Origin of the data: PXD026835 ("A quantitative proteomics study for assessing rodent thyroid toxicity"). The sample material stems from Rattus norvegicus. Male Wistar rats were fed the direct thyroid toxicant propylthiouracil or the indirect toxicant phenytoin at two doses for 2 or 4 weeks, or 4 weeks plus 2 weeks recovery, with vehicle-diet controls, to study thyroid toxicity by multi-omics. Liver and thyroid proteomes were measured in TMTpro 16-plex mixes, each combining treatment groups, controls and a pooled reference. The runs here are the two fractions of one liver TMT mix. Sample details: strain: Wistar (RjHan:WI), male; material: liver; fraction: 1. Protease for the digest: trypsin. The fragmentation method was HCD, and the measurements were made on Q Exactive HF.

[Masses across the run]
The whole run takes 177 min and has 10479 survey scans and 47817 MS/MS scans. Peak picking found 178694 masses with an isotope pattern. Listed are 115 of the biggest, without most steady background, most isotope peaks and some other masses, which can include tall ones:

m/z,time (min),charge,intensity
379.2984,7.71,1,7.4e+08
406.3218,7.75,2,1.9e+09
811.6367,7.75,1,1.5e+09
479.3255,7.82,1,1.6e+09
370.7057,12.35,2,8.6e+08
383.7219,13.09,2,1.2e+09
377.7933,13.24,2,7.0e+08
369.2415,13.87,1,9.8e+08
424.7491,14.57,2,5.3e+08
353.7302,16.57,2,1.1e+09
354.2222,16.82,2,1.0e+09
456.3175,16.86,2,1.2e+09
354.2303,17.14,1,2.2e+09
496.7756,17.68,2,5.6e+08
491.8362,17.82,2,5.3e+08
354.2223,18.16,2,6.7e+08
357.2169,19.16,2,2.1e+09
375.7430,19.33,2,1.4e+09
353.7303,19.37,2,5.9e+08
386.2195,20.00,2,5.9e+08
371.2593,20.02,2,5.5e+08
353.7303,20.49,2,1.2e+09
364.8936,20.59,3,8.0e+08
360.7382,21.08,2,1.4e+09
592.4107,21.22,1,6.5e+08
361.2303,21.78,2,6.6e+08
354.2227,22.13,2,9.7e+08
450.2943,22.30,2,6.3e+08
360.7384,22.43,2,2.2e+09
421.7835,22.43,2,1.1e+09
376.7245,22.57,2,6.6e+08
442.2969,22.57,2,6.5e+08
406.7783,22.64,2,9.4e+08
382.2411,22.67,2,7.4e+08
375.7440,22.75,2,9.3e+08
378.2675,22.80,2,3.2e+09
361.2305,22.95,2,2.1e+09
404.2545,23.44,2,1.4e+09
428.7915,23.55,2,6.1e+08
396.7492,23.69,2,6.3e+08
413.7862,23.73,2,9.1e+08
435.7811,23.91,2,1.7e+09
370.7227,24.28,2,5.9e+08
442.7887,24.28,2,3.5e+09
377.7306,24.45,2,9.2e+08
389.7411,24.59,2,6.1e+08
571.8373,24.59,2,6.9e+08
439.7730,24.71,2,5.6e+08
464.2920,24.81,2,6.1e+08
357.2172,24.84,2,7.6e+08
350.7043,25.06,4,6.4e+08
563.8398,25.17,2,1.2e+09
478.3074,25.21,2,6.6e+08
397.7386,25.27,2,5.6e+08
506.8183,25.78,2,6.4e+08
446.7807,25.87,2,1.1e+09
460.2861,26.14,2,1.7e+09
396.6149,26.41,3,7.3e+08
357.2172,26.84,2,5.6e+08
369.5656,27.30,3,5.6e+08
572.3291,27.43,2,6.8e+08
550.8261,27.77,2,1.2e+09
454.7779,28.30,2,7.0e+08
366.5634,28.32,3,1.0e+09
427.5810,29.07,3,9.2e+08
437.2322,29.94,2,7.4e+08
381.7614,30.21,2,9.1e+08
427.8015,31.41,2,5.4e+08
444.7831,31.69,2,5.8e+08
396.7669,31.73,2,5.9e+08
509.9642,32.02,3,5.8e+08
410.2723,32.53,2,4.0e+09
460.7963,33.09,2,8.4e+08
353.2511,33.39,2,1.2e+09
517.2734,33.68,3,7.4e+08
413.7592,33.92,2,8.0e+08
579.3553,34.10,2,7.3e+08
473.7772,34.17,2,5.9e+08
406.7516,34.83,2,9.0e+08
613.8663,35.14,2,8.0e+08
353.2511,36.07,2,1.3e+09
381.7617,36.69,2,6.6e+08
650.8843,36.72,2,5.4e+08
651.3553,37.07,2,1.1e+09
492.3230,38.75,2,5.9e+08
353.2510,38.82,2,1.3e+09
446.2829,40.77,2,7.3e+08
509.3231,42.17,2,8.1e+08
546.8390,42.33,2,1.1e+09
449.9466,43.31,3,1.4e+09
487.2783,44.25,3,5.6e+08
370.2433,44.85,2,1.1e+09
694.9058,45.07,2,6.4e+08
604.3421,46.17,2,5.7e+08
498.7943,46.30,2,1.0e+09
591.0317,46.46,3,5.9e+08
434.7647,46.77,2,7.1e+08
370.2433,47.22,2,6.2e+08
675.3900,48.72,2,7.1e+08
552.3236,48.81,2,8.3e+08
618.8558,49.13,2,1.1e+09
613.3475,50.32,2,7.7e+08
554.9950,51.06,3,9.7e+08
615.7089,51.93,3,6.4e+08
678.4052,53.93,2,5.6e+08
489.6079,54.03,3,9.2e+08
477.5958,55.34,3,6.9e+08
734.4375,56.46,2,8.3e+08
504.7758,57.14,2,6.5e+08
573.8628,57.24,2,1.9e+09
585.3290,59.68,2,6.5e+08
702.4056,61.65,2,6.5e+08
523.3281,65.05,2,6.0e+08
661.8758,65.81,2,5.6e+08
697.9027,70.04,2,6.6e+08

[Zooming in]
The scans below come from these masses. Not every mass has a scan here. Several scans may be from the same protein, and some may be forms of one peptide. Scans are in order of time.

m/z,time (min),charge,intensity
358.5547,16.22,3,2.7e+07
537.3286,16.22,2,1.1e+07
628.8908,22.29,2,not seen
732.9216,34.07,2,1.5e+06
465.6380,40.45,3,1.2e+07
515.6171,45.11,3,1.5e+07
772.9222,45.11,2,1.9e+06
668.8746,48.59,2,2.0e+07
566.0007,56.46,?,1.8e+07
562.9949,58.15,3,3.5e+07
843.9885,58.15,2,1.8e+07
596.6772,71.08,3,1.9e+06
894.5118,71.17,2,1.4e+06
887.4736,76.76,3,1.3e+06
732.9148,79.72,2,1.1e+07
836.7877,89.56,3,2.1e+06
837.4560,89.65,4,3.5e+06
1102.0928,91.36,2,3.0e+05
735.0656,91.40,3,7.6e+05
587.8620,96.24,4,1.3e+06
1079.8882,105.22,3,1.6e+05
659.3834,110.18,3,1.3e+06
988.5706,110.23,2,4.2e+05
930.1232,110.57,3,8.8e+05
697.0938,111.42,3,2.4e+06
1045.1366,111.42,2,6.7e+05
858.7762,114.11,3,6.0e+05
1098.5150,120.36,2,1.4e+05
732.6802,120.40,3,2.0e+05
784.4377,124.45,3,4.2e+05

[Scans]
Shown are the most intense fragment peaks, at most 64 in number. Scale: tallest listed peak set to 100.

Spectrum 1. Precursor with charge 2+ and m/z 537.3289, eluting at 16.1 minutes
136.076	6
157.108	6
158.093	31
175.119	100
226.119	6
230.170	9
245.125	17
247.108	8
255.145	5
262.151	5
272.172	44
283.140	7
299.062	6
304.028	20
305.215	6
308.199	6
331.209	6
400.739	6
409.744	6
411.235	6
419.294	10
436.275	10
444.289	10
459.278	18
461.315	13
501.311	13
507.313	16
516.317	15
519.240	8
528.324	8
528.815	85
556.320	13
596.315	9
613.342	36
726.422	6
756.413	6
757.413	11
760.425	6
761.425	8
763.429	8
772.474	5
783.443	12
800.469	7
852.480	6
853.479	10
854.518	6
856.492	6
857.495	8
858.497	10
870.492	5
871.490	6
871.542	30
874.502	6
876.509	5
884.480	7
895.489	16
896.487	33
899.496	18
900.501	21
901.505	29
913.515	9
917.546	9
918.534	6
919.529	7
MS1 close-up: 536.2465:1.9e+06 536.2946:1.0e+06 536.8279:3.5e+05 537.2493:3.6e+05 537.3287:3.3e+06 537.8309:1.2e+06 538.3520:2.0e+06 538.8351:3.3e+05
Assignments: [(157.108, "y1-H2O"), (158.093, "y1-NH3"), (175.119, "y1"), (283.140, "internal GPQ"), (305.215, "whole tag"), (331.209, "y3"), (400.739, "b5++"), (461.315, "b1"), (501.311, "b2-NH3"), (528.324, "precursor-H2O++"), (528.815, "precursor-NH3++"), (556.320, "y5"), (596.315, "y6-NH3"), (613.342, "y6"), (726.422, "b4-NH3"), (772.474, "a5"), (783.443, "b5-NH3"), (800.469, "b5")]
Candidate: [+304.2071]-RGPQGVR, near certain, 99%

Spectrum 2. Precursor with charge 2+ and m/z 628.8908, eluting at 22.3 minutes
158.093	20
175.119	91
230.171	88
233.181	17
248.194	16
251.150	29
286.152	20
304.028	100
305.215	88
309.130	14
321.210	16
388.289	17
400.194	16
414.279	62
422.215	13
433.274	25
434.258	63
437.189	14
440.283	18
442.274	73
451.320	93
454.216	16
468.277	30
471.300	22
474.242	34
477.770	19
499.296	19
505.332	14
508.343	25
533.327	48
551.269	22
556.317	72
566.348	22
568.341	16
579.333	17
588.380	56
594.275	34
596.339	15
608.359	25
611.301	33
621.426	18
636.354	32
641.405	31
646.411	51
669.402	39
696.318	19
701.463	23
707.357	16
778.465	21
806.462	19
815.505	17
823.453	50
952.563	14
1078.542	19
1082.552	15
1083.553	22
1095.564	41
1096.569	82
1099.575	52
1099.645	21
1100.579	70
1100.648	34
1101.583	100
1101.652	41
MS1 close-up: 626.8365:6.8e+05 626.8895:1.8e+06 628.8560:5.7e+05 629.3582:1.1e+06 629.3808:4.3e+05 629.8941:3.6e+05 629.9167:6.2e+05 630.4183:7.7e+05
Assignments: none
Candidate: no peptide assigned

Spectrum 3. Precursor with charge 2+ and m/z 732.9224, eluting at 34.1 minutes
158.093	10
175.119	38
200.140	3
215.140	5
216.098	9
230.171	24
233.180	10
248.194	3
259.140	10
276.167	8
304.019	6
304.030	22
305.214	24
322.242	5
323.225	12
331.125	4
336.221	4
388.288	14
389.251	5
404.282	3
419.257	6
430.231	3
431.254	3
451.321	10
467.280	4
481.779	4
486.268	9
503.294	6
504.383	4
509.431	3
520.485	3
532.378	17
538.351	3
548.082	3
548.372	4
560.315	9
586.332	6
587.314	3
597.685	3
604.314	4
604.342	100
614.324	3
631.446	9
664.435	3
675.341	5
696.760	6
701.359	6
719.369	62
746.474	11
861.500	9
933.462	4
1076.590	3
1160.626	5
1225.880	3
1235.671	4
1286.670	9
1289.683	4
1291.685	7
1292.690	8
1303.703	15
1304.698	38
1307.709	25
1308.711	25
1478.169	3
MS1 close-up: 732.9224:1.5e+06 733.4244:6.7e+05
Assignments: [(158.093, "y1-NH3"), (175.119, "y1"), (215.140, "internal IT"), (216.098, "internal TN"), (259.140, "y2-NH3"), (276.167, "y2"), (305.214, "whole tag"), (331.125, "internal DTN"), (389.251, "y3"), (430.231, "internal TNIT"), (431.254, "b5++"), (481.779, "b6++"), (486.268, "y4-NH3"), (503.294, "y4"), (504.383, "a2"), (532.378, "b2"), (586.332, "y5-H2O"), (587.314, "y5-NH3"), (604.342, "y5"), (631.446, "b3"), (701.359, "y6-H2O"), (719.369, "y6"), (746.474, "b4"), (861.500, "b5"), (933.462, "y8"), (1076.590, "b7")]
Candidate: [+304.2071]-KVVDDTNITR, likely, 70%; K[+304.2071]VVDDTNITR, long shot, 30%

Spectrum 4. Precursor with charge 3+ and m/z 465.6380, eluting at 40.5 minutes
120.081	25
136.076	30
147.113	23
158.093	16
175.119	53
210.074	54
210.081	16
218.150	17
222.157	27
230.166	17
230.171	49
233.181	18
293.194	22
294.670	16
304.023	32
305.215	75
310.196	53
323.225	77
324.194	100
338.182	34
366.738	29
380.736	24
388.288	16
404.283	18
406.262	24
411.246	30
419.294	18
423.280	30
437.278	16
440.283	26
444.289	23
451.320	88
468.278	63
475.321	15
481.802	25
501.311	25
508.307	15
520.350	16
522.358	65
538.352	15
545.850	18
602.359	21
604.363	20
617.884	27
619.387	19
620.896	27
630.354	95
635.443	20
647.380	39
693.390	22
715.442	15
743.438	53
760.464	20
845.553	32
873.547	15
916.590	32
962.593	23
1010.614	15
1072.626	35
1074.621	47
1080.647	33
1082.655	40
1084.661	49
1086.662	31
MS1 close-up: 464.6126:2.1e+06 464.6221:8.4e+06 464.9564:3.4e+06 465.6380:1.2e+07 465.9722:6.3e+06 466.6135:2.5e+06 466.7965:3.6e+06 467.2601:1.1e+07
Assignments: [(293.194, "y5+++"), (305.215, "whole tag"), (324.194, "b3++"), (380.736, "b4++"), (437.278, "b5++"), (451.320, "y1"), (501.311, "b2-NH3"), (522.358, "y2"), (619.387, "a3"), (630.354, "b3-NH3"), (635.443, "y3"), (647.380, "b3"), (743.438, "b4-NH3"), (760.464, "b4"), (845.553, "a5"), (873.547, "b5")]
Candidate: [+304.2071]-RGEIIAK[+304.2071], very likely, 95%

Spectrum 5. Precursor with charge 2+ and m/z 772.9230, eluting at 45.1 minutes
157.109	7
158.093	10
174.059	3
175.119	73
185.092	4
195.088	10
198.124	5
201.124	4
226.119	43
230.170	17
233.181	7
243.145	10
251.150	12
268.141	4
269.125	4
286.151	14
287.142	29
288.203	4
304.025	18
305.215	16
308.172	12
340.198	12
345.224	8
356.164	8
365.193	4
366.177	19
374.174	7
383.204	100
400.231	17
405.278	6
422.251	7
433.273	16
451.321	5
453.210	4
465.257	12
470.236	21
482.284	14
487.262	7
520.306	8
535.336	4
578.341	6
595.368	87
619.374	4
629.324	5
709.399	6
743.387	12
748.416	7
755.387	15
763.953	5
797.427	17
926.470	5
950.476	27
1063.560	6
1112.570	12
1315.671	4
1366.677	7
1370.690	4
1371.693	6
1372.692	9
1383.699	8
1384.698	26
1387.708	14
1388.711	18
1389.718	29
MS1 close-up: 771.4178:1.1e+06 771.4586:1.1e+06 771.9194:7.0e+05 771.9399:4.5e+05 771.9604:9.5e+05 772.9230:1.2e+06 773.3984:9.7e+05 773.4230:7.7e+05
Assignments: [(157.109, "y1-H2O"), (158.093, "y1-NH3"), (175.119, "y1"), (288.203, "y2"), (305.215, "whole tag"), (308.172, "internal IHG"), (345.224, "y3"), (366.177, "internal DIH"), (405.278, "a1"), (433.273, "b1"), (453.210, "internal SDIH"), (465.257, "y4-NH3"), (482.284, "y4"), (520.306, "b2"), (578.341, "y5-NH3"), (595.368, "y5"), (619.374, "b3"), (629.324, "b9++"), (748.416, "b4"), (797.427, "y7"), (926.470, "y8"), (950.476, "b6"), (1063.560, "b7"), (1112.570, "y10")]
Candidate: [+304.2071]-QSVESDIHGLR, near certain, 99%

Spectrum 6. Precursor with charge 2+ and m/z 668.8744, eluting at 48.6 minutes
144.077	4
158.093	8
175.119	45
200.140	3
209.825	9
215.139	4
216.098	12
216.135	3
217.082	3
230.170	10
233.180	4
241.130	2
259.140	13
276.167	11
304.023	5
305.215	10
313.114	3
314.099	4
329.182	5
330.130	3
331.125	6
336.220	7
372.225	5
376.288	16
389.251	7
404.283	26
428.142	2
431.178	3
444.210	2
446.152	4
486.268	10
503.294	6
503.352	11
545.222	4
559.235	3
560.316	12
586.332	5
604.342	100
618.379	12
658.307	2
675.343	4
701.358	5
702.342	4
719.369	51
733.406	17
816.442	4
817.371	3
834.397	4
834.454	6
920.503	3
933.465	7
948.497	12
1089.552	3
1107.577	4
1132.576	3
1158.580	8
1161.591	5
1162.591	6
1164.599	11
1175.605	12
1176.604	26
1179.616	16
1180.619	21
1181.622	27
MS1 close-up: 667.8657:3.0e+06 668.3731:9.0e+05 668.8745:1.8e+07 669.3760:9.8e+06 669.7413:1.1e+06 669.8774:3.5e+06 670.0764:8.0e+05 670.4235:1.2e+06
Assignments: [(158.093, "y1-NH3"), (175.119, "y1"), (215.139, "internal IT"), (216.098, "internal TN"), (217.082, "internal DT"), (259.140, "y2-NH3"), (276.167, "y2"), (305.215, "whole tag"), (313.114, "internal DTN-H2O"), (329.182, "internal TNI"), (330.130, "internal VDD"), (331.125, "internal DTN"), (372.225, "y3-NH3"), (376.288, "a1"), (389.251, "y3"), (404.283, "b1"), (431.178, "internal VDDT"), (444.210, "internal DTNI"), (446.152, "internal DDTN"), (486.268, "y4-NH3"), (503.294, "y4"), (503.352, "b2"), (586.332, "y5-H2O"), (604.342, "y5"), (618.379, "b3"), (701.358, "y6-H2O"), (702.342, "y6-NH3"), (719.369, "y6"), (733.406, "b4"), (816.442, "b5-H2O"), (817.371, "y7-NH3"), (834.397, "y7"), (834.454, "b5"), (920.503, "a6"), (933.465, "y8"), (948.497, "b6")]
Candidate: [+304.2071]-VVDDTNITR, near certain, 99%

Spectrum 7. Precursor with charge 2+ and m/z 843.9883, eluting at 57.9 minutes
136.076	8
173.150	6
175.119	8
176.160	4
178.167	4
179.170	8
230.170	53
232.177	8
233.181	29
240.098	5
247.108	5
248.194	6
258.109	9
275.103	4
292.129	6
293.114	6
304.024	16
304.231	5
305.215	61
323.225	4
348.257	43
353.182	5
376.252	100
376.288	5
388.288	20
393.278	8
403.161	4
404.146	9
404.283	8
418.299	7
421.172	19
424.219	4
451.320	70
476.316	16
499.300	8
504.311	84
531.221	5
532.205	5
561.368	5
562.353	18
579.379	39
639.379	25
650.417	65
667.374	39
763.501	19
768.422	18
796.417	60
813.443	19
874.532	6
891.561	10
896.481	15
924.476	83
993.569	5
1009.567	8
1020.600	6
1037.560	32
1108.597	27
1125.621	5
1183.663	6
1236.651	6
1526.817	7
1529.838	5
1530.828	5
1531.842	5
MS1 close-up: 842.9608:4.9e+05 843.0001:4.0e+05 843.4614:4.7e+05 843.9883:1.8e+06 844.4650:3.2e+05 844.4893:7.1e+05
Assignments: [(136.076, "Imm-Y"), (240.098, "internal EQ-H2O"), (258.109, "internal EQ"), (275.103, "internal YE-H2O"), (292.129, "internal QY"), (293.114, "internal YE"), (305.215, "whole tag"), (348.257, "a1"), (376.252, "b1"), (403.161, "internal QYE-H2O"), (421.172, "internal QYE"), (451.320, "y1"), (476.316, "a2"), (504.311, "b2"), (561.368, "y2-H2O"), (562.353, "y2-NH3"), (579.379, "y2"), (639.379, "a3"), (650.417, "y3"), (667.374, "b3"), (763.501, "y4"), (768.422, "a4"), (796.417, "b4"), (874.532, "y5-NH3"), (891.561, "y5"), (896.481, "a5"), (924.476, "b5"), (1009.567, "a6"), (1020.600, "y6"), (1037.560, "b6"), (1108.597, "b7"), (1183.663, "y7"), (1236.651, "b8")]
Candidate: [+304.2071]-AQYEQLAQK[+304.2071], near certain, 99%

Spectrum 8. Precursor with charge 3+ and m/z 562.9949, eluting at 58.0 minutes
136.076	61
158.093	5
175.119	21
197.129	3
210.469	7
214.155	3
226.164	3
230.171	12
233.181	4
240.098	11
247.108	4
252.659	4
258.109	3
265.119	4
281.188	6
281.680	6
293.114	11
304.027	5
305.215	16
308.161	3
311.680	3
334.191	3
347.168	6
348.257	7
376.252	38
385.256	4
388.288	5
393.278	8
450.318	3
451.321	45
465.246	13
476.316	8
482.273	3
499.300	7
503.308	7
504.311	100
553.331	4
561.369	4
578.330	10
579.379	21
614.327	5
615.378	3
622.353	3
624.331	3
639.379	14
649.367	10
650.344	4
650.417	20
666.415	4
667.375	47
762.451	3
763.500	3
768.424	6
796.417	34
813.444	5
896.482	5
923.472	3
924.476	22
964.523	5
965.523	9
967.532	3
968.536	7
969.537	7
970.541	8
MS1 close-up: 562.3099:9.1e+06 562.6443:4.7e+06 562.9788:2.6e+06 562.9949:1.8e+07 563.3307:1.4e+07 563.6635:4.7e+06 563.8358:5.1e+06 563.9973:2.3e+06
The same neutral mass as scan 7, in a different charge state and at about the same time. The peaks in common include scan 7's b2, b3, b4, b5, y1, y2, y3 and y4.
Assignments: [(136.076, "Imm-Y"), (226.164, "y1++"), (240.098, "internal EQ-H2O"), (258.109, "internal EQ"), (265.119, "internal YE-CO"), (281.680, "y2-NH3++"), (293.114, "internal YE"), (305.215, "whole tag"), (348.257, "a1"), (376.252, "b1"), (451.321, "y1"), (476.316, "a2"), (504.311, "b2"), (561.369, "y2-H2O"), (579.379, "y2"), (639.379, "a3"), (649.367, "b3-H2O"), (650.344, "b3-NH3"), (650.417, "y3"), (667.375, "b3"), (763.500, "y4"), (768.424, "a4"), (796.417, "b4"), (896.482, "a5"), (924.476, "b5")]
Candidate: [+304.2071]-AQYEQLAQK[+304.2071], near certain, 99%
Further peaks fit a co-eluting peptide: [+304.2071]-C[+57.0215]LALATHDNPLR (3+), giving y1 175.119, y3 385.256, y4 499.300, b2 578.330, y5 614.327, b4 762.451, y8 923.472

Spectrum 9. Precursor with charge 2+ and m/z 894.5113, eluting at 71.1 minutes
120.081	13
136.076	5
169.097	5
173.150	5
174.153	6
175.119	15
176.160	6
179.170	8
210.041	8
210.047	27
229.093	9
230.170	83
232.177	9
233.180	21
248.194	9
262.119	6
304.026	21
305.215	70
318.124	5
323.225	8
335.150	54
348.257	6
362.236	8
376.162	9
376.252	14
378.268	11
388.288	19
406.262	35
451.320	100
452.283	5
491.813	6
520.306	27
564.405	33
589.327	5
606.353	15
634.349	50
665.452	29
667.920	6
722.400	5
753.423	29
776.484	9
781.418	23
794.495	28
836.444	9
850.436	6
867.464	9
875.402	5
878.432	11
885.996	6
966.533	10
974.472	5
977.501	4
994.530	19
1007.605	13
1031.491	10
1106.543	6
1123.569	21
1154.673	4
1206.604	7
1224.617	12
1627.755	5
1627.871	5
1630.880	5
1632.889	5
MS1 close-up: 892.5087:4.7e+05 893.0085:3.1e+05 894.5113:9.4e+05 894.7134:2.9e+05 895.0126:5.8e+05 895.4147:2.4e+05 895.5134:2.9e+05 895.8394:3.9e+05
Assignments: [(120.081, "Imm-F"), (229.093, "internal NN"), (262.119, "internal NF"), (305.215, "whole tag"), (376.162, "internal NNF"), (378.268, "a1"), (406.262, "b1"), (451.320, "y1"), (520.306, "b2"), (564.405, "y2"), (606.353, "a3"), (634.349, "b3"), (665.452, "y3"), (753.423, "a4"), (776.484, "y4-H2O"), (781.418, "b4"), (794.495, "y4"), (878.432, "b5-NH3"), (885.996, "precursor-NH3++"), (966.533, "a6"), (977.501, "b6-NH3"), (994.530, "b6"), (1007.605, "y6"), (1106.543, "b7-NH3"), (1123.569, "b7"), (1154.673, "y7"), (1206.604, "b8-H2O"), (1224.617, "b8")]
Candidate: [+304.2071]-TNNFNVETLK[+304.2071], near certain, 99%

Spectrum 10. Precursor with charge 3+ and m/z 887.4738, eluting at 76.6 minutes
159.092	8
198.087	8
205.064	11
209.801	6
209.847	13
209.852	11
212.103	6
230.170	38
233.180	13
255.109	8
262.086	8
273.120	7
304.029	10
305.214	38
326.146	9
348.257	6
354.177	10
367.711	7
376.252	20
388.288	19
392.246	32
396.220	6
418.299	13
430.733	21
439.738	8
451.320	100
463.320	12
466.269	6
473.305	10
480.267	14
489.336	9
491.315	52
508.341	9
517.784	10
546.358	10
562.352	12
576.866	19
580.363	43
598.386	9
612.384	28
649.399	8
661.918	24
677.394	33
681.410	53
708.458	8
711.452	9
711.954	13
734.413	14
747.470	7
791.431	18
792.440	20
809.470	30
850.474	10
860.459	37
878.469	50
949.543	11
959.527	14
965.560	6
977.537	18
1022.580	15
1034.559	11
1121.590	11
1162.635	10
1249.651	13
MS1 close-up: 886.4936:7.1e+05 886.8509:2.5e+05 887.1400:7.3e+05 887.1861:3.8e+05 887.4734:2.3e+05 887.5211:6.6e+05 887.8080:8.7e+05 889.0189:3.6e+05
Assignments: [(159.092, "Imm-W"), (205.064, "internal GM[+15.9949]"), (262.086, "internal GM[+15.9949]G"), (273.120, "internal GSAG"), (305.214, "whole tag"), (392.246, "b1"), (451.320, "y1"), (463.320, "a2"), (473.305, "b2-H2O"), (491.315, "b2"), (562.352, "y2-H2O"), (580.363, "y2"), (649.399, "a3"), (677.394, "b3"), (681.410, "y3"), (734.413, "b4"), (791.431, "b5"), (792.440, "y4-NH3"), (809.470, "y4"), (850.474, "a6"), (860.459, "b6-H2O"), (878.469, "b6"), (949.543, "a7"), (959.527, "b7-H2O"), (965.560, "y6"), (977.537, "b7"), (1022.580, "y7"), (1034.559, "b8"), (1121.590, "b9"), (1162.635, "y9-CH4SO"), (1249.651, "b11")]
Candidate: [+304.2071]-SVWGGSVGSAGLAGM[+15.9949]GGVQTEK[+304.2071] with an M+1 precursor, near certain, 99%

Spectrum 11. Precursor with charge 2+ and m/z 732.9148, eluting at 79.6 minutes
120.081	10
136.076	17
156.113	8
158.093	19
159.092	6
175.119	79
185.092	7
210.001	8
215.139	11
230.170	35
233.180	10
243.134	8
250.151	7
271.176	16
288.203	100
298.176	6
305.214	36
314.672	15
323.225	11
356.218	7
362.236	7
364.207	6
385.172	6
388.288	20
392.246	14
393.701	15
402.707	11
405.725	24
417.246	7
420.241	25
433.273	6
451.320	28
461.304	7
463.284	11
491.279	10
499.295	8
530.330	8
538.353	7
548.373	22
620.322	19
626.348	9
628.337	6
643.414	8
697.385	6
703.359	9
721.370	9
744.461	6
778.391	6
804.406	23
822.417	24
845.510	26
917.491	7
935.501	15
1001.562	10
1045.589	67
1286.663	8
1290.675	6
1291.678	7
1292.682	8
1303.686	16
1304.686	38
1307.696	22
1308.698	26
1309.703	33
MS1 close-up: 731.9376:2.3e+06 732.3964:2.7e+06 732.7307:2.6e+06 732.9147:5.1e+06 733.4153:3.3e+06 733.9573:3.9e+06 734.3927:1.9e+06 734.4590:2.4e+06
Assignments: [(158.093, "y1-NH3"), (175.119, "y1"), (215.139, "internal TL"), (243.134, "internal LE"), (271.176, "y2-NH3"), (288.203, "y2"), (305.214, "whole tag"), (356.218, "internal LLE"), (392.246, "a1"), (417.246, "y3"), (420.241, "b1"), (463.284, "a2"), (491.279, "b2"), (530.330, "y4"), (620.322, "b3"), (643.414, "y5"), (703.359, "b4-H2O"), (721.370, "b4"), (744.461, "y6"), (804.406, "b5-H2O"), (822.417, "b5"), (845.510, "y7"), (917.491, "b6-H2O"), (935.501, "b6"), (1045.589, "y9")]
Candidate: [+304.2071]-DAETTLLELR, near certain, 99%

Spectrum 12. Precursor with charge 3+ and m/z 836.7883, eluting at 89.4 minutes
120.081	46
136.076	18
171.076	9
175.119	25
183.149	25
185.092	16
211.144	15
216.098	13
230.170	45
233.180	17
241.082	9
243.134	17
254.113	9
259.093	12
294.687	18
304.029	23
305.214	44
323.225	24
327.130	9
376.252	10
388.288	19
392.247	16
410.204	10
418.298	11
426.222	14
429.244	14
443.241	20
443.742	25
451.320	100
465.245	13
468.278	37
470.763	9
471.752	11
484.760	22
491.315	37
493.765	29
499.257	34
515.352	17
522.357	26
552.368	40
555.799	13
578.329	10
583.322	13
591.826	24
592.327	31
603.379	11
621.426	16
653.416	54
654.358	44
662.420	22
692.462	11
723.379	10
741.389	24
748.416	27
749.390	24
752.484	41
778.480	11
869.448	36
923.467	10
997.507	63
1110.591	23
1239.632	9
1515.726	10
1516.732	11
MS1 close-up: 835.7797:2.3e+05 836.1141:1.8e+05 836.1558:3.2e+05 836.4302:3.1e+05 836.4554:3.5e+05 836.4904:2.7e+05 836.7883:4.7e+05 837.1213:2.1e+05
Assignments: [(136.076, "Imm-Y"), (305.214, "whole tag"), (451.320, "y1"), (468.278, "b1"), (552.368, "y2"), (653.416, "y3"), (654.358, "b2"), (723.379, "b3-H2O"), (741.389, "b3"), (752.484, "y4"), (869.448, "b4"), (997.507, "b5"), (1110.591, "b6"), (1239.632, "b7")]
Candidate: [+304.2071]-YWSQQIEESTTVVTTK[+304.2071], near certain, 99%

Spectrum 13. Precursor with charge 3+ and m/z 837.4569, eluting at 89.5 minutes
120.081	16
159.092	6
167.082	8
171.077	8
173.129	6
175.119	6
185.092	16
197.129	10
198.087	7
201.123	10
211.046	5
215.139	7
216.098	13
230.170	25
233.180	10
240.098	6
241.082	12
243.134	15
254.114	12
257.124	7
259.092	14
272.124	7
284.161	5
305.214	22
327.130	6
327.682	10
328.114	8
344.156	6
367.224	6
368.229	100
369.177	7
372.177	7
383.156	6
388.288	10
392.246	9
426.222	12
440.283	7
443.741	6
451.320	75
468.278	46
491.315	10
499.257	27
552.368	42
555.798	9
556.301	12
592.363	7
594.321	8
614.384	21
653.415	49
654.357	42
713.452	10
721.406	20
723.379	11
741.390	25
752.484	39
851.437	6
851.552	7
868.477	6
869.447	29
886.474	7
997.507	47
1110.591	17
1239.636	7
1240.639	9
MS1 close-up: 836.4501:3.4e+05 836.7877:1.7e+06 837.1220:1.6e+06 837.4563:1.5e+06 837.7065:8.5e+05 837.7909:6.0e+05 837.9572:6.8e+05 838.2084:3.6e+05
Assignments: [(159.092, "Imm-W"), (173.129, "internal TV-CO"), (198.087, "internal SQ-H2O"), (201.123, "internal TV"), (215.139, "internal IE-CO"), (216.098, "internal SQ"), (241.082, "internal EE-H2O"), (243.134, "internal IE"), (257.124, "internal QQ"), (259.092, "internal EE"), (305.214, "whole tag"), (344.156, "internal SQQ"), (368.229, "y4-NH3++"), (372.177, "internal IEE"), (440.283, "a1"), (451.320, "y1"), (468.278, "b1"), (552.368, "y2"), (653.415, "y3"), (654.357, "b2"), (723.379, "b3-H2O"), (741.390, "b3"), (752.484, "y4"), (851.437, "b4-H2O"), (851.552, "y5"), (869.447, "b4"), (997.507, "b5"), (1110.591, "b6"), (1239.636, "b7"), (1240.639, "b7 13C")]
Candidate: [+304.2071]-YWSQQIEESTTVVTTK[+304.2071] with an M+2 precursor, near certain, 99%

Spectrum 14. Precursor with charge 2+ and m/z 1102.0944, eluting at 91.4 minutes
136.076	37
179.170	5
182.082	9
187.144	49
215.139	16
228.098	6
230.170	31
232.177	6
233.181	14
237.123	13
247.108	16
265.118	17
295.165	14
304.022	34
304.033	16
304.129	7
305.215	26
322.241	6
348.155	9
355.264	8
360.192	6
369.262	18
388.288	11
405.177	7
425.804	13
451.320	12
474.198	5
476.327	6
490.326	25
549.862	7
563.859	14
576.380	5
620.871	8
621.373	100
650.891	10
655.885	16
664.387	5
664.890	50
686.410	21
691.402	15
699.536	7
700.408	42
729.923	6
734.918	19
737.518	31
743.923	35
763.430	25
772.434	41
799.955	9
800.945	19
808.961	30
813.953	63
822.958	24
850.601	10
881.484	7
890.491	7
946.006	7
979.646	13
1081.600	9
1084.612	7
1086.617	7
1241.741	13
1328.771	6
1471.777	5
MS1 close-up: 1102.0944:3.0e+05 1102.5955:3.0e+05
Assignments: [(136.076, "Imm-Y"), (182.082, "y1"), (295.165, "y2"), (305.215, "whole tag"), (691.402, "b7-H2O++"), (700.408, "b7++"), (734.918, "b8-H2O++"), (737.518, "b1"), (743.923, "b8++"), (763.430, "b9-H2O++"), (772.434, "b9++"), (813.953, "b10-H2O++"), (822.958, "b10++"), (850.601, "b2"), (946.006, "b12-H2O++"), (979.646, "b3"), (1241.741, "b5"), (1328.771, "b6")]
Candidate: [+304.2071]-K[+304.2071]IEFDSASGTYTLY, near certain, 99%

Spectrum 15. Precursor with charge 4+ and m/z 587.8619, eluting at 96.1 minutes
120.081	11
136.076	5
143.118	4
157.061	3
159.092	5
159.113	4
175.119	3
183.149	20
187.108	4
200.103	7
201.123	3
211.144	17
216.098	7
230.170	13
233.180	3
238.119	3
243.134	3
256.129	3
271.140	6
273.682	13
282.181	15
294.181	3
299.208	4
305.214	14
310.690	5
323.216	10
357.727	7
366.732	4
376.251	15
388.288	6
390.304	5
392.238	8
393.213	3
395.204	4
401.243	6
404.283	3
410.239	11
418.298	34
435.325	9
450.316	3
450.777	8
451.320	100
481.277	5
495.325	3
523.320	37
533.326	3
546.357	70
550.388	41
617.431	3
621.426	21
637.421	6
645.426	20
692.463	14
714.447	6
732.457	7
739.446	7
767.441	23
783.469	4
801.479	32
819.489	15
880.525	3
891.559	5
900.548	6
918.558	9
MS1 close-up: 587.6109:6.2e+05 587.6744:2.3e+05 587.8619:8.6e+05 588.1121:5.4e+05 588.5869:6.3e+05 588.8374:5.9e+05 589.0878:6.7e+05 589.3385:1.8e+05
Assignments: [(159.113, "internal VS-CO"), (183.149, "internal PL-CO"), (187.108, "internal VS"), (200.103, "internal AQ"), (201.123, "internal LS"), (211.144, "internal PL"), (216.098, "internal SQ"), (271.140, "internal AQA"), (282.181, "internal PLA"), (305.214, "whole tag"), (390.304, "a1"), (410.239, "internal QPLA"), (418.298, "b1"), (451.320, "y1"), (481.277, "internal PLAQA"), (546.357, "b2"), (550.388, "y2"), (617.431, "a3"), (621.426, "y3"), (645.426, "b3"), (692.463, "y4"), (714.447, "b4-H2O"), (732.457, "b4"), (801.479, "b5-H2O"), (819.489, "b5"), (891.559, "y6"), (900.548, "b6-H2O"), (918.558, "b6")]
Candidate: [+304.2071]-LQVSSVLSQPLAQAAVK[+304.2071] with an M+1 precursor, near certain, 99%

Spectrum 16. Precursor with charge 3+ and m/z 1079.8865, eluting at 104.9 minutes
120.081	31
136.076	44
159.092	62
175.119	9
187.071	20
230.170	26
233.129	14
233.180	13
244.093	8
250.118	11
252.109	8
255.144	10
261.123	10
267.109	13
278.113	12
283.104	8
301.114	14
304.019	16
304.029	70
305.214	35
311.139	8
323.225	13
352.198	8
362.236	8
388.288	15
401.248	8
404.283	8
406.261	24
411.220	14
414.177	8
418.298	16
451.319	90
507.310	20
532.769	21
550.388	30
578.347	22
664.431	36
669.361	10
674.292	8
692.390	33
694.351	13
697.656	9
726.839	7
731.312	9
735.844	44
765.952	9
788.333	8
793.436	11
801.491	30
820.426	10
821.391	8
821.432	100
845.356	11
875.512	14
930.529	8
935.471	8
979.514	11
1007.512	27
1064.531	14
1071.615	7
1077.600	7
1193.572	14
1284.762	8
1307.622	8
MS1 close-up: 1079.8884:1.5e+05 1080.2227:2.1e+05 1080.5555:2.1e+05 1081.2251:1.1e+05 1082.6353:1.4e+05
Assignments: [(120.081, "Imm-F"), (136.076, "Imm-Y"), (159.092, "Imm-W"), (187.071, "internal GE"), (233.129, "internal PY-CO"), (244.093, "internal NE"), (250.118, "internal NY-CO"), (252.109, "internal HN"), (261.123, "internal PY"), (267.109, "internal EH"), (278.113, "internal NY"), (283.104, "internal GEN-H2O"), (301.114, "internal GEN"), (305.214, "whole tag"), (311.139, "internal YF"), (401.248, "y4++"), (406.261, "b1"), (414.177, "internal FEH"), (451.319, "y1"), (507.310, "b2"), (550.388, "y2"), (578.347, "b3"), (664.431, "y3"), (669.361, "y8++"), (674.292, "internal PYFEH"), (692.390, "b4"), (788.333, "internal PYFEHN"), (793.436, "a5"), (801.491, "y4"), (821.432, "b5"), (930.529, "y5"), (979.514, "a6"), (1007.512, "b6"), (1064.531, "b7"), (1077.600, "y6"), (1193.572, "b8"), (1307.622, "b9")]
Candidate: [+304.2071]-TTANEWGENYFLIGPYFEHNVK[+304.2071], near certain, 99%

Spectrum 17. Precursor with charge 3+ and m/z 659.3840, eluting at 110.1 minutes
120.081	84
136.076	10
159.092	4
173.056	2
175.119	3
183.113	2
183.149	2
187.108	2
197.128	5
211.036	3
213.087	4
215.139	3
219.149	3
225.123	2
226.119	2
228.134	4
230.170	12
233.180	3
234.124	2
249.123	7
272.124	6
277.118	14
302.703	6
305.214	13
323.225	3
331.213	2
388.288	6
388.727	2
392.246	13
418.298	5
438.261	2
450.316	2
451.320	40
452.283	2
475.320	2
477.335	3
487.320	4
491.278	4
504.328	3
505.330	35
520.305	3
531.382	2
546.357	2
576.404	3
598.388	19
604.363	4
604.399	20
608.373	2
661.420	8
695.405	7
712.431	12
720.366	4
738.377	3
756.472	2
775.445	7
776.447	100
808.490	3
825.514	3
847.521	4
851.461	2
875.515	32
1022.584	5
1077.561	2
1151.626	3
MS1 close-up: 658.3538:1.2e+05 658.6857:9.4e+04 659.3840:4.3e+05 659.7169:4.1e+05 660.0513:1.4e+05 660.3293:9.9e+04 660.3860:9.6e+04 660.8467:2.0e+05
Assignments: [(120.081, "Imm-F"), (173.056, "internal GD"), (228.134, "internal LN"), (249.123, "internal FE-CO"), (272.124, "internal VGD"), (277.118, "internal FE"), (305.214, "whole tag"), (392.246, "b1"), (451.320, "y1"), (477.335, "a2"), (487.320, "b2-H2O"), (491.278, "y10+++"), (505.330, "b2"), (576.404, "a3"), (598.388, "y2"), (604.399, "b3"), (661.420, "b4"), (695.405, "y3-NH3"), (712.431, "y3"), (776.447, "b5"), (808.490, "y4-NH3"), (825.514, "y4"), (847.521, "a6"), (875.515, "b6"), (1022.584, "b7"), (1151.626, "b8")]
Candidate: [+304.2071]-SLVGDVFELNFK[+304.2071], near certain, 99%

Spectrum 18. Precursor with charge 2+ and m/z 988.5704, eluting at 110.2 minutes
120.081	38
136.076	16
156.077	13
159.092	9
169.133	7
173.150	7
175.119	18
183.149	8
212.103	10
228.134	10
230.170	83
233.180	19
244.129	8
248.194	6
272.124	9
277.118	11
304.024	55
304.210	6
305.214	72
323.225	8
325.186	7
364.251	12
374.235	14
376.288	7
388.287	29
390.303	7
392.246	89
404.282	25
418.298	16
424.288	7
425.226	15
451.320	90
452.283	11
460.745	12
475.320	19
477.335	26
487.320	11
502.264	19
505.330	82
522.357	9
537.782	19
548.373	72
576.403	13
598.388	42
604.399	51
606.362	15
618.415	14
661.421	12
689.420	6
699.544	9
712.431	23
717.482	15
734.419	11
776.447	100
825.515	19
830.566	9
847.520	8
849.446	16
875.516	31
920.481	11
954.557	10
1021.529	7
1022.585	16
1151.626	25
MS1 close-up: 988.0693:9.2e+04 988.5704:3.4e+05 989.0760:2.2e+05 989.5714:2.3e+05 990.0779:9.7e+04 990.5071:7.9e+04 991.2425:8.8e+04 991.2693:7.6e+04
Same neutral mass as scan 17, in a different charge state and at about the same time. Recurring here: that scan's b5, b6, b7, b8, y1, y2, y3 and y4.
Assignments: [(120.081, "Imm-F"), (228.134, "internal LN"), (272.124, "internal VGD"), (277.118, "internal FE"), (305.214, "whole tag"), (364.251, "a1"), (392.246, "b1"), (451.320, "y1"), (477.335, "a2"), (487.320, "b2-H2O"), (505.330, "b2"), (576.403, "a3"), (598.388, "y2"), (604.399, "b3"), (661.421, "b4"), (712.431, "y3"), (776.447, "b5"), (825.515, "y4"), (847.520, "a6"), (875.516, "b6"), (954.557, "y5"), (1022.585, "b7"), (1151.626, "b8")]
Candidate: [+304.2071]-SLVGDVFELNFK[+304.2071], near certain, 99%

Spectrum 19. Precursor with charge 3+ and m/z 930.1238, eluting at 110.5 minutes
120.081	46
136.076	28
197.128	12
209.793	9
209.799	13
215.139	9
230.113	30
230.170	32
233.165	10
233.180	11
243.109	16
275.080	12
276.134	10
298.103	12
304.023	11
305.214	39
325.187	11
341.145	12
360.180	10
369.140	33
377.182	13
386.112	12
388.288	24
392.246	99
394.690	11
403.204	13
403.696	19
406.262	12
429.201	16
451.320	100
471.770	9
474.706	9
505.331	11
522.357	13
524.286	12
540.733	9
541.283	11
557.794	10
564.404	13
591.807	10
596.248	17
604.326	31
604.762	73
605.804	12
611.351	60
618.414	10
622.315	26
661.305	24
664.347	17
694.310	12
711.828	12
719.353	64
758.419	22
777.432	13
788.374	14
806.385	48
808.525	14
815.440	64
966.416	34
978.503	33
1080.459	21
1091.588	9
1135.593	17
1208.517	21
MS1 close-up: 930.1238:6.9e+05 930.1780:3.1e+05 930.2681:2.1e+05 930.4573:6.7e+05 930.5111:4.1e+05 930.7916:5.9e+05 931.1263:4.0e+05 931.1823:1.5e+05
Assignments: [(120.081, "Imm-F"), (136.076, "Imm-Y"), (197.128, "internal LT-H2O"), (215.139, "internal LT"), (230.113, "internal TQ"), (243.109, "internal NQ"), (275.080, "internal C[+57.0215]N"), (276.134, "internal QF"), (305.214, "whole tag"), (377.182, "internal TQF"), (392.246, "b1"), (451.320, "y1"), (604.326, "b3"), (611.351, "y2"), (719.353, "b4"), (758.419, "y3"), (788.374, "b5-H2O"), (806.385, "b5"), (815.440, "y4"), (966.416, "b6"), (978.503, "y5"), (1080.459, "b7"), (1091.588, "y6"), (1208.517, "b8")]
Candidate: [+304.2071]-SPDDSC[+57.0215]NQLTQFLYGFC[+57.0215]K[+304.2071], near certain, 99%

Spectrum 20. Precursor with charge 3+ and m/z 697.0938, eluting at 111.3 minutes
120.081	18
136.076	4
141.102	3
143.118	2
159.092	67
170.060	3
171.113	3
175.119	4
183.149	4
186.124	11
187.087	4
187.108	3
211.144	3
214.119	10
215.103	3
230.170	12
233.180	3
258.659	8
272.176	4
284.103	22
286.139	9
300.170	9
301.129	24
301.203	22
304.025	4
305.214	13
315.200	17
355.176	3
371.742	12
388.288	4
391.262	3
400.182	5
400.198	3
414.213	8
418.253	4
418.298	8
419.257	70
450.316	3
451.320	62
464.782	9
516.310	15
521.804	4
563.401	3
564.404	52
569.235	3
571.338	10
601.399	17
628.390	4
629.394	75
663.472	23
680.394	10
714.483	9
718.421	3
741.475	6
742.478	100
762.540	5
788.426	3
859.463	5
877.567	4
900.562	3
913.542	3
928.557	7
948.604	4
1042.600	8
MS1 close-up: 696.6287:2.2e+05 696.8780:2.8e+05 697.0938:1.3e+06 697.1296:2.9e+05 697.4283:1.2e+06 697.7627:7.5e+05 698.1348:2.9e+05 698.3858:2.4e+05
Assignments: [(143.118, "internal VA-CO"), (159.092, "Imm-W"), (171.113, "internal VA"), (183.149, "internal PI-CO"), (186.124, "internal NV-CO"), (187.108, "internal DV-CO"), (211.144, "internal PI"), (214.119, "internal NV"), (215.103, "internal DV"), (272.176, "internal LW-CO"), (286.139, "internal VAD"), (300.170, "internal LW"), (301.129, "internal WN"), (305.214, "whole tag"), (391.262, "a1"), (400.182, "internal NVAD"), (400.198, "internal WNV"), (414.213, "internal LWN"), (419.257, "b1"), (451.320, "y1"), (516.310, "b2"), (564.404, "y2"), (601.399, "a3"), (629.394, "b3"), (663.472, "y3"), (714.483, "a4"), (742.478, "b4"), (762.540, "y4"), (877.567, "y5"), (900.562, "a5"), (928.557, "b5"), (948.604, "y6"), (1042.600, "b6")]
Candidate: [+304.2071]-NPILWNVADVVIK[+304.2071], near certain, 99%

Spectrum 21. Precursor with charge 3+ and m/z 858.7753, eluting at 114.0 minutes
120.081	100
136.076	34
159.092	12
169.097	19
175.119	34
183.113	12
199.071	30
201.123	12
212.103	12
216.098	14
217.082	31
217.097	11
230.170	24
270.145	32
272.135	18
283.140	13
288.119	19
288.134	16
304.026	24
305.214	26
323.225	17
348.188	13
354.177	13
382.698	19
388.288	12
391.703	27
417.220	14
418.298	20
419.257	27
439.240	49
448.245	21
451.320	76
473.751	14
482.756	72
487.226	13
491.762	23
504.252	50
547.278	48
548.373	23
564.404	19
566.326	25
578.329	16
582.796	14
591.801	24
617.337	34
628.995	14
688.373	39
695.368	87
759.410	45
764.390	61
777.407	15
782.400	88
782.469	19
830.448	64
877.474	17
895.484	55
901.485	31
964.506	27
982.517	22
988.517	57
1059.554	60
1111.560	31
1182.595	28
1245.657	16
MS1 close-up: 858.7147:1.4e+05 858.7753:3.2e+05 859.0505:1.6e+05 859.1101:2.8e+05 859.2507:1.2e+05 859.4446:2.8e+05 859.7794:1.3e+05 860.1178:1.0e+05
Assignments: [(120.081, "Imm-F"), (175.119, "y1"), (183.113, "internal SL-H2O"), (199.071, "internal ES-H2O"), (201.123, "internal SL"), (216.098, "internal SQ"), (217.082, "internal ES"), (272.135, "y2-NH3"), (288.119, "internal SEA"), (305.214, "whole tag"), (417.220, "y3"), (419.257, "b1"), (487.226, "y4-NH3"), (504.252, "y4"), (566.326, "b2"), (617.337, "y5"), (688.373, "y6"), (695.368, "b3"), (759.410, "y7"), (764.390, "b4-H2O"), (782.400, "b4"), (830.448, "y8"), (877.474, "b5-H2O"), (895.484, "b5"), (901.485, "y9"), (964.506, "b6-H2O"), (982.517, "b6"), (988.517, "y10"), (1059.554, "y11"), (1111.560, "b7"), (1182.595, "b8"), (1245.657, "y13")]
Candidate: [+304.2071]-NFESLSEAFSVASAAAALSQNR, near certain, 99%

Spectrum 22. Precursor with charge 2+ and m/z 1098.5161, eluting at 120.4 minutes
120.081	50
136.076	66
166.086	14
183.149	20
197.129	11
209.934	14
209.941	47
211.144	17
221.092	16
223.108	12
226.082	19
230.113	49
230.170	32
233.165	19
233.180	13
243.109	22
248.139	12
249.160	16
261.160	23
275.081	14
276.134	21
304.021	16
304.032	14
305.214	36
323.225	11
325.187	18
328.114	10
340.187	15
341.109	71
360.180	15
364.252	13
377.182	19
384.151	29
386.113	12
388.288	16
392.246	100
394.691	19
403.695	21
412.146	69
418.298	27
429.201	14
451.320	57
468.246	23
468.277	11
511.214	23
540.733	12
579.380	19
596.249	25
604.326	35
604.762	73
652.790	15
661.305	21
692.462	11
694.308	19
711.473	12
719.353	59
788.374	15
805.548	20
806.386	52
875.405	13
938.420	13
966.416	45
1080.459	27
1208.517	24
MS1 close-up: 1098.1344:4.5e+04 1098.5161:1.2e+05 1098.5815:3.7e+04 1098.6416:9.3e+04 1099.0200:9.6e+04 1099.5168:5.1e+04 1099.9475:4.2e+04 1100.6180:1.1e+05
Relative to scan 19, the neutral mass is about 592.33 Da lighter. Shared peaks include scan 19's b1, b3, b4, b5, b6, b7 and b8. Shifted by that mass: that scan's y3 to 166.086 (y1 here), y4 to 223.108 (y2 here).
Assignments: [(120.081, "Imm-F"), (136.076, "Imm-Y"), (166.086, "y1"), (223.108, "y2"), (305.214, "whole tag"), (328.114, "internal PDD"), (364.252, "a1"), (377.182, "internal TQF"), (392.246, "b1"), (604.326, "b3"), (719.353, "b4"), (788.374, "b5-H2O"), (806.386, "b5"), (938.420, "a6"), (966.416, "b6"), (1080.459, "b7"), (1208.517, "b8")]
Candidate: [+304.2071]-SPDDSC[+57.0215]NQLTQFLYGF, near certain, 99%

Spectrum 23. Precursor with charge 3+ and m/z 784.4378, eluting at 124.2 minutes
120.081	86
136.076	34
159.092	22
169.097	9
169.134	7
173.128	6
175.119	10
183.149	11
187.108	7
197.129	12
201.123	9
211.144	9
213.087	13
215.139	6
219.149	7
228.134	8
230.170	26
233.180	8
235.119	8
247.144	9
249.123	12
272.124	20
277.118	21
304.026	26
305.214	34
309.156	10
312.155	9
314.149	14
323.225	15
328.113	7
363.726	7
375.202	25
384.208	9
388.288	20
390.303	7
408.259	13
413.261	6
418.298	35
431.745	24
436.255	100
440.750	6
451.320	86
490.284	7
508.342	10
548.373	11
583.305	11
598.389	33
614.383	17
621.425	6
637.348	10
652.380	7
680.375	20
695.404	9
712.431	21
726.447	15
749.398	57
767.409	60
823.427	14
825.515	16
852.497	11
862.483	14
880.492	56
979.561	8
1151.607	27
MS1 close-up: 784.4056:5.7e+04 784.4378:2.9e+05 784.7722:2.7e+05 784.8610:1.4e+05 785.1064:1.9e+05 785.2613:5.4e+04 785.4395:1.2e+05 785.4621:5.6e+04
Relative to scan 17, this peptide measures about 375.16 Da heavier. Shared peaks include scan 17's y1, y2, y3 and y4. Moved by the same mass: that scan's b1 to 767.409 (b4 here), b2 to 880.492 (b5 here), b3 to 979.561 (b6 here), b5 to 1151.607 (b8 here).
Assignments: [(120.081, "Imm-F"), (173.128, "internal SL-CO"), (201.123, "internal SL"), (219.149, "internal VF-CO"), (228.134, "internal LN"), (247.144, "internal VF"), (249.123, "internal FE-CO"), (272.124, "internal VGD"), (277.118, "internal FE"), (305.214, "whole tag"), (375.202, "internal LNF"), (408.259, "a1"), (413.261, "y4++"), (436.255, "b1"), (451.320, "y1"), (598.389, "y2"), (652.380, "a3"), (680.375, "b3"), (695.404, "y3-NH3"), (712.431, "y3"), (749.398, "b4-H2O"), (767.409, "b4"), (825.515, "y4"), (852.497, "a5"), (862.483, "b5-H2O"), (880.492, "b5"), (979.561, "b6"), (1151.607, "b8")]
Candidate: [+304.2071]-MPFSLVGDVFELNFK[+304.2071], near certain, 99%

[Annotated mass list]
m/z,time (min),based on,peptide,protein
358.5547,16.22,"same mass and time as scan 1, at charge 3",[+304.2071]-RGPQGVR,Krt18 (or a close relative)
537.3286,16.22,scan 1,[+304.2071]-RGPQGVR,Krt18 (or a close relative)
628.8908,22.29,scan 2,no label,-
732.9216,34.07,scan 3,[+304.2071]-KVVDDTNITR (site uncertain),Krt18 (or a close relative)
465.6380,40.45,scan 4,[+304.2071]-RGEIIAK[+304.2071],Hnrnpm
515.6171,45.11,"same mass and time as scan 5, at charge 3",[+304.2071]-QSVESDIHGLR,Krt18 (or a close relative)
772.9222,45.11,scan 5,[+304.2071]-QSVESDIHGLR,Krt18 (or a close relative)
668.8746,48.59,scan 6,[+304.2071]-VVDDTNITR,Krt18 (or a close relative)
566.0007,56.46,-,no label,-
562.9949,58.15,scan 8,[+304.2071]-AQYEQLAQK[+304.2071],Krt18 (or a close relative)
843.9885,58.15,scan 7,[+304.2071]-AQYEQLAQK[+304.2071],Krt18 (or a close relative)
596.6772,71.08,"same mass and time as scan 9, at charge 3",[+304.2071]-TNNFNVETLK[+304.2071],Gys2 (or a close relative)
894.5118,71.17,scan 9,[+304.2071]-TNNFNVETLK[+304.2071],Gys2 (or a close relative)
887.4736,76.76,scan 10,[+304.2071]-SVWGGSVGSAGLAGM[+15.9949]GGVQTEK[+304.2071] with an M+1 precursor,Krt18 (or a close relative)
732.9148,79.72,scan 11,[+304.2071]-DAETTLLELR,Krt18 (or a close relative)
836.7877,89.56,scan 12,[+304.2071]-YWSQQIEESTTVVTTK[+304.2071],Krt18 (or a close relative)
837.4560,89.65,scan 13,[+304.2071]-YWSQQIEESTTVVTTK[+304.2071] with an M+2 precursor,Krt18 (or a close relative)
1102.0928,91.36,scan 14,[+304.2071]-K[+304.2071]IEFDSASGTYTLY,Rpn2
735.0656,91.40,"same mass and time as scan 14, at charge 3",[+304.2071]-K[+304.2071]IEFDSASGTYTLY,Rpn2
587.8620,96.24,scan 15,[+304.2071]-LQVSSVLSQPLAQAAVK[+304.2071] with an M+1 precursor,Rpn2
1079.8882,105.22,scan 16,[+304.2071]-TTANEWGENYFLIGPYFEHNVK[+304.2071],Gys2
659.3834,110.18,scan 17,[+304.2071]-SLVGDVFELNFK[+304.2071],Rpn2
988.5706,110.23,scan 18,[+304.2071]-SLVGDVFELNFK[+304.2071],Rpn2
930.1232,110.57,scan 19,[+304.2071]-SPDDSC[+57.0215]NQLTQFLYGFC[+57.0215]K[+304.2071],Gys2
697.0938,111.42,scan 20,[+304.2071]-NPILWNVADVVIK[+304.2071],Rpn2
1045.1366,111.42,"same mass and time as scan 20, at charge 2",[+304.2071]-NPILWNVADVVIK[+304.2071],Rpn2
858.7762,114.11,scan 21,[+304.2071]-NFESLSEAFSVASAAAALSQNR,Rpn2
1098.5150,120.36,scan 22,[+304.2071]-SPDDSC[+57.0215]NQLTQFLYGF,Gys2
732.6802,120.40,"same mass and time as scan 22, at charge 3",[+304.2071]-SPDDSC[+57.0215]NQLTQFLYGF,Gys2
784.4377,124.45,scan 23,[+304.2071]-MPFSLVGDVFELNFK[+304.2071],Rpn2

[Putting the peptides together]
- Scans 1, 3, 5, 6, 7, 8, 10, 11, 12 and 13: 8 peptides of Keratin, type I cytoskeletal 18 (Krt18, Q5BJY9). These scans cover residues 52-73, 111-117, 169-189, 247-255, 263-278 and 284-293 of its 423 residues.
- Scans 9, 16, 19 and 22: 4 peptides of Glycogen [starch] synthase, liver (Gys2, P17625). These scans cover residues 54-75, 372-381 and 559-576 of its 704 residues. 1 of the peptides could also come from a close relative.
- Scans 14, 15, 17, 18, 20, 21 and 23: 6 peptides of Dolichyl-diphosphooligosaccharide--protein glycosyltransferase subunit 2 (Rpn2, P25235). These scans cover residues 245-266, 290-306, 323-337, 469-482 and 492-504 of its 631 residues.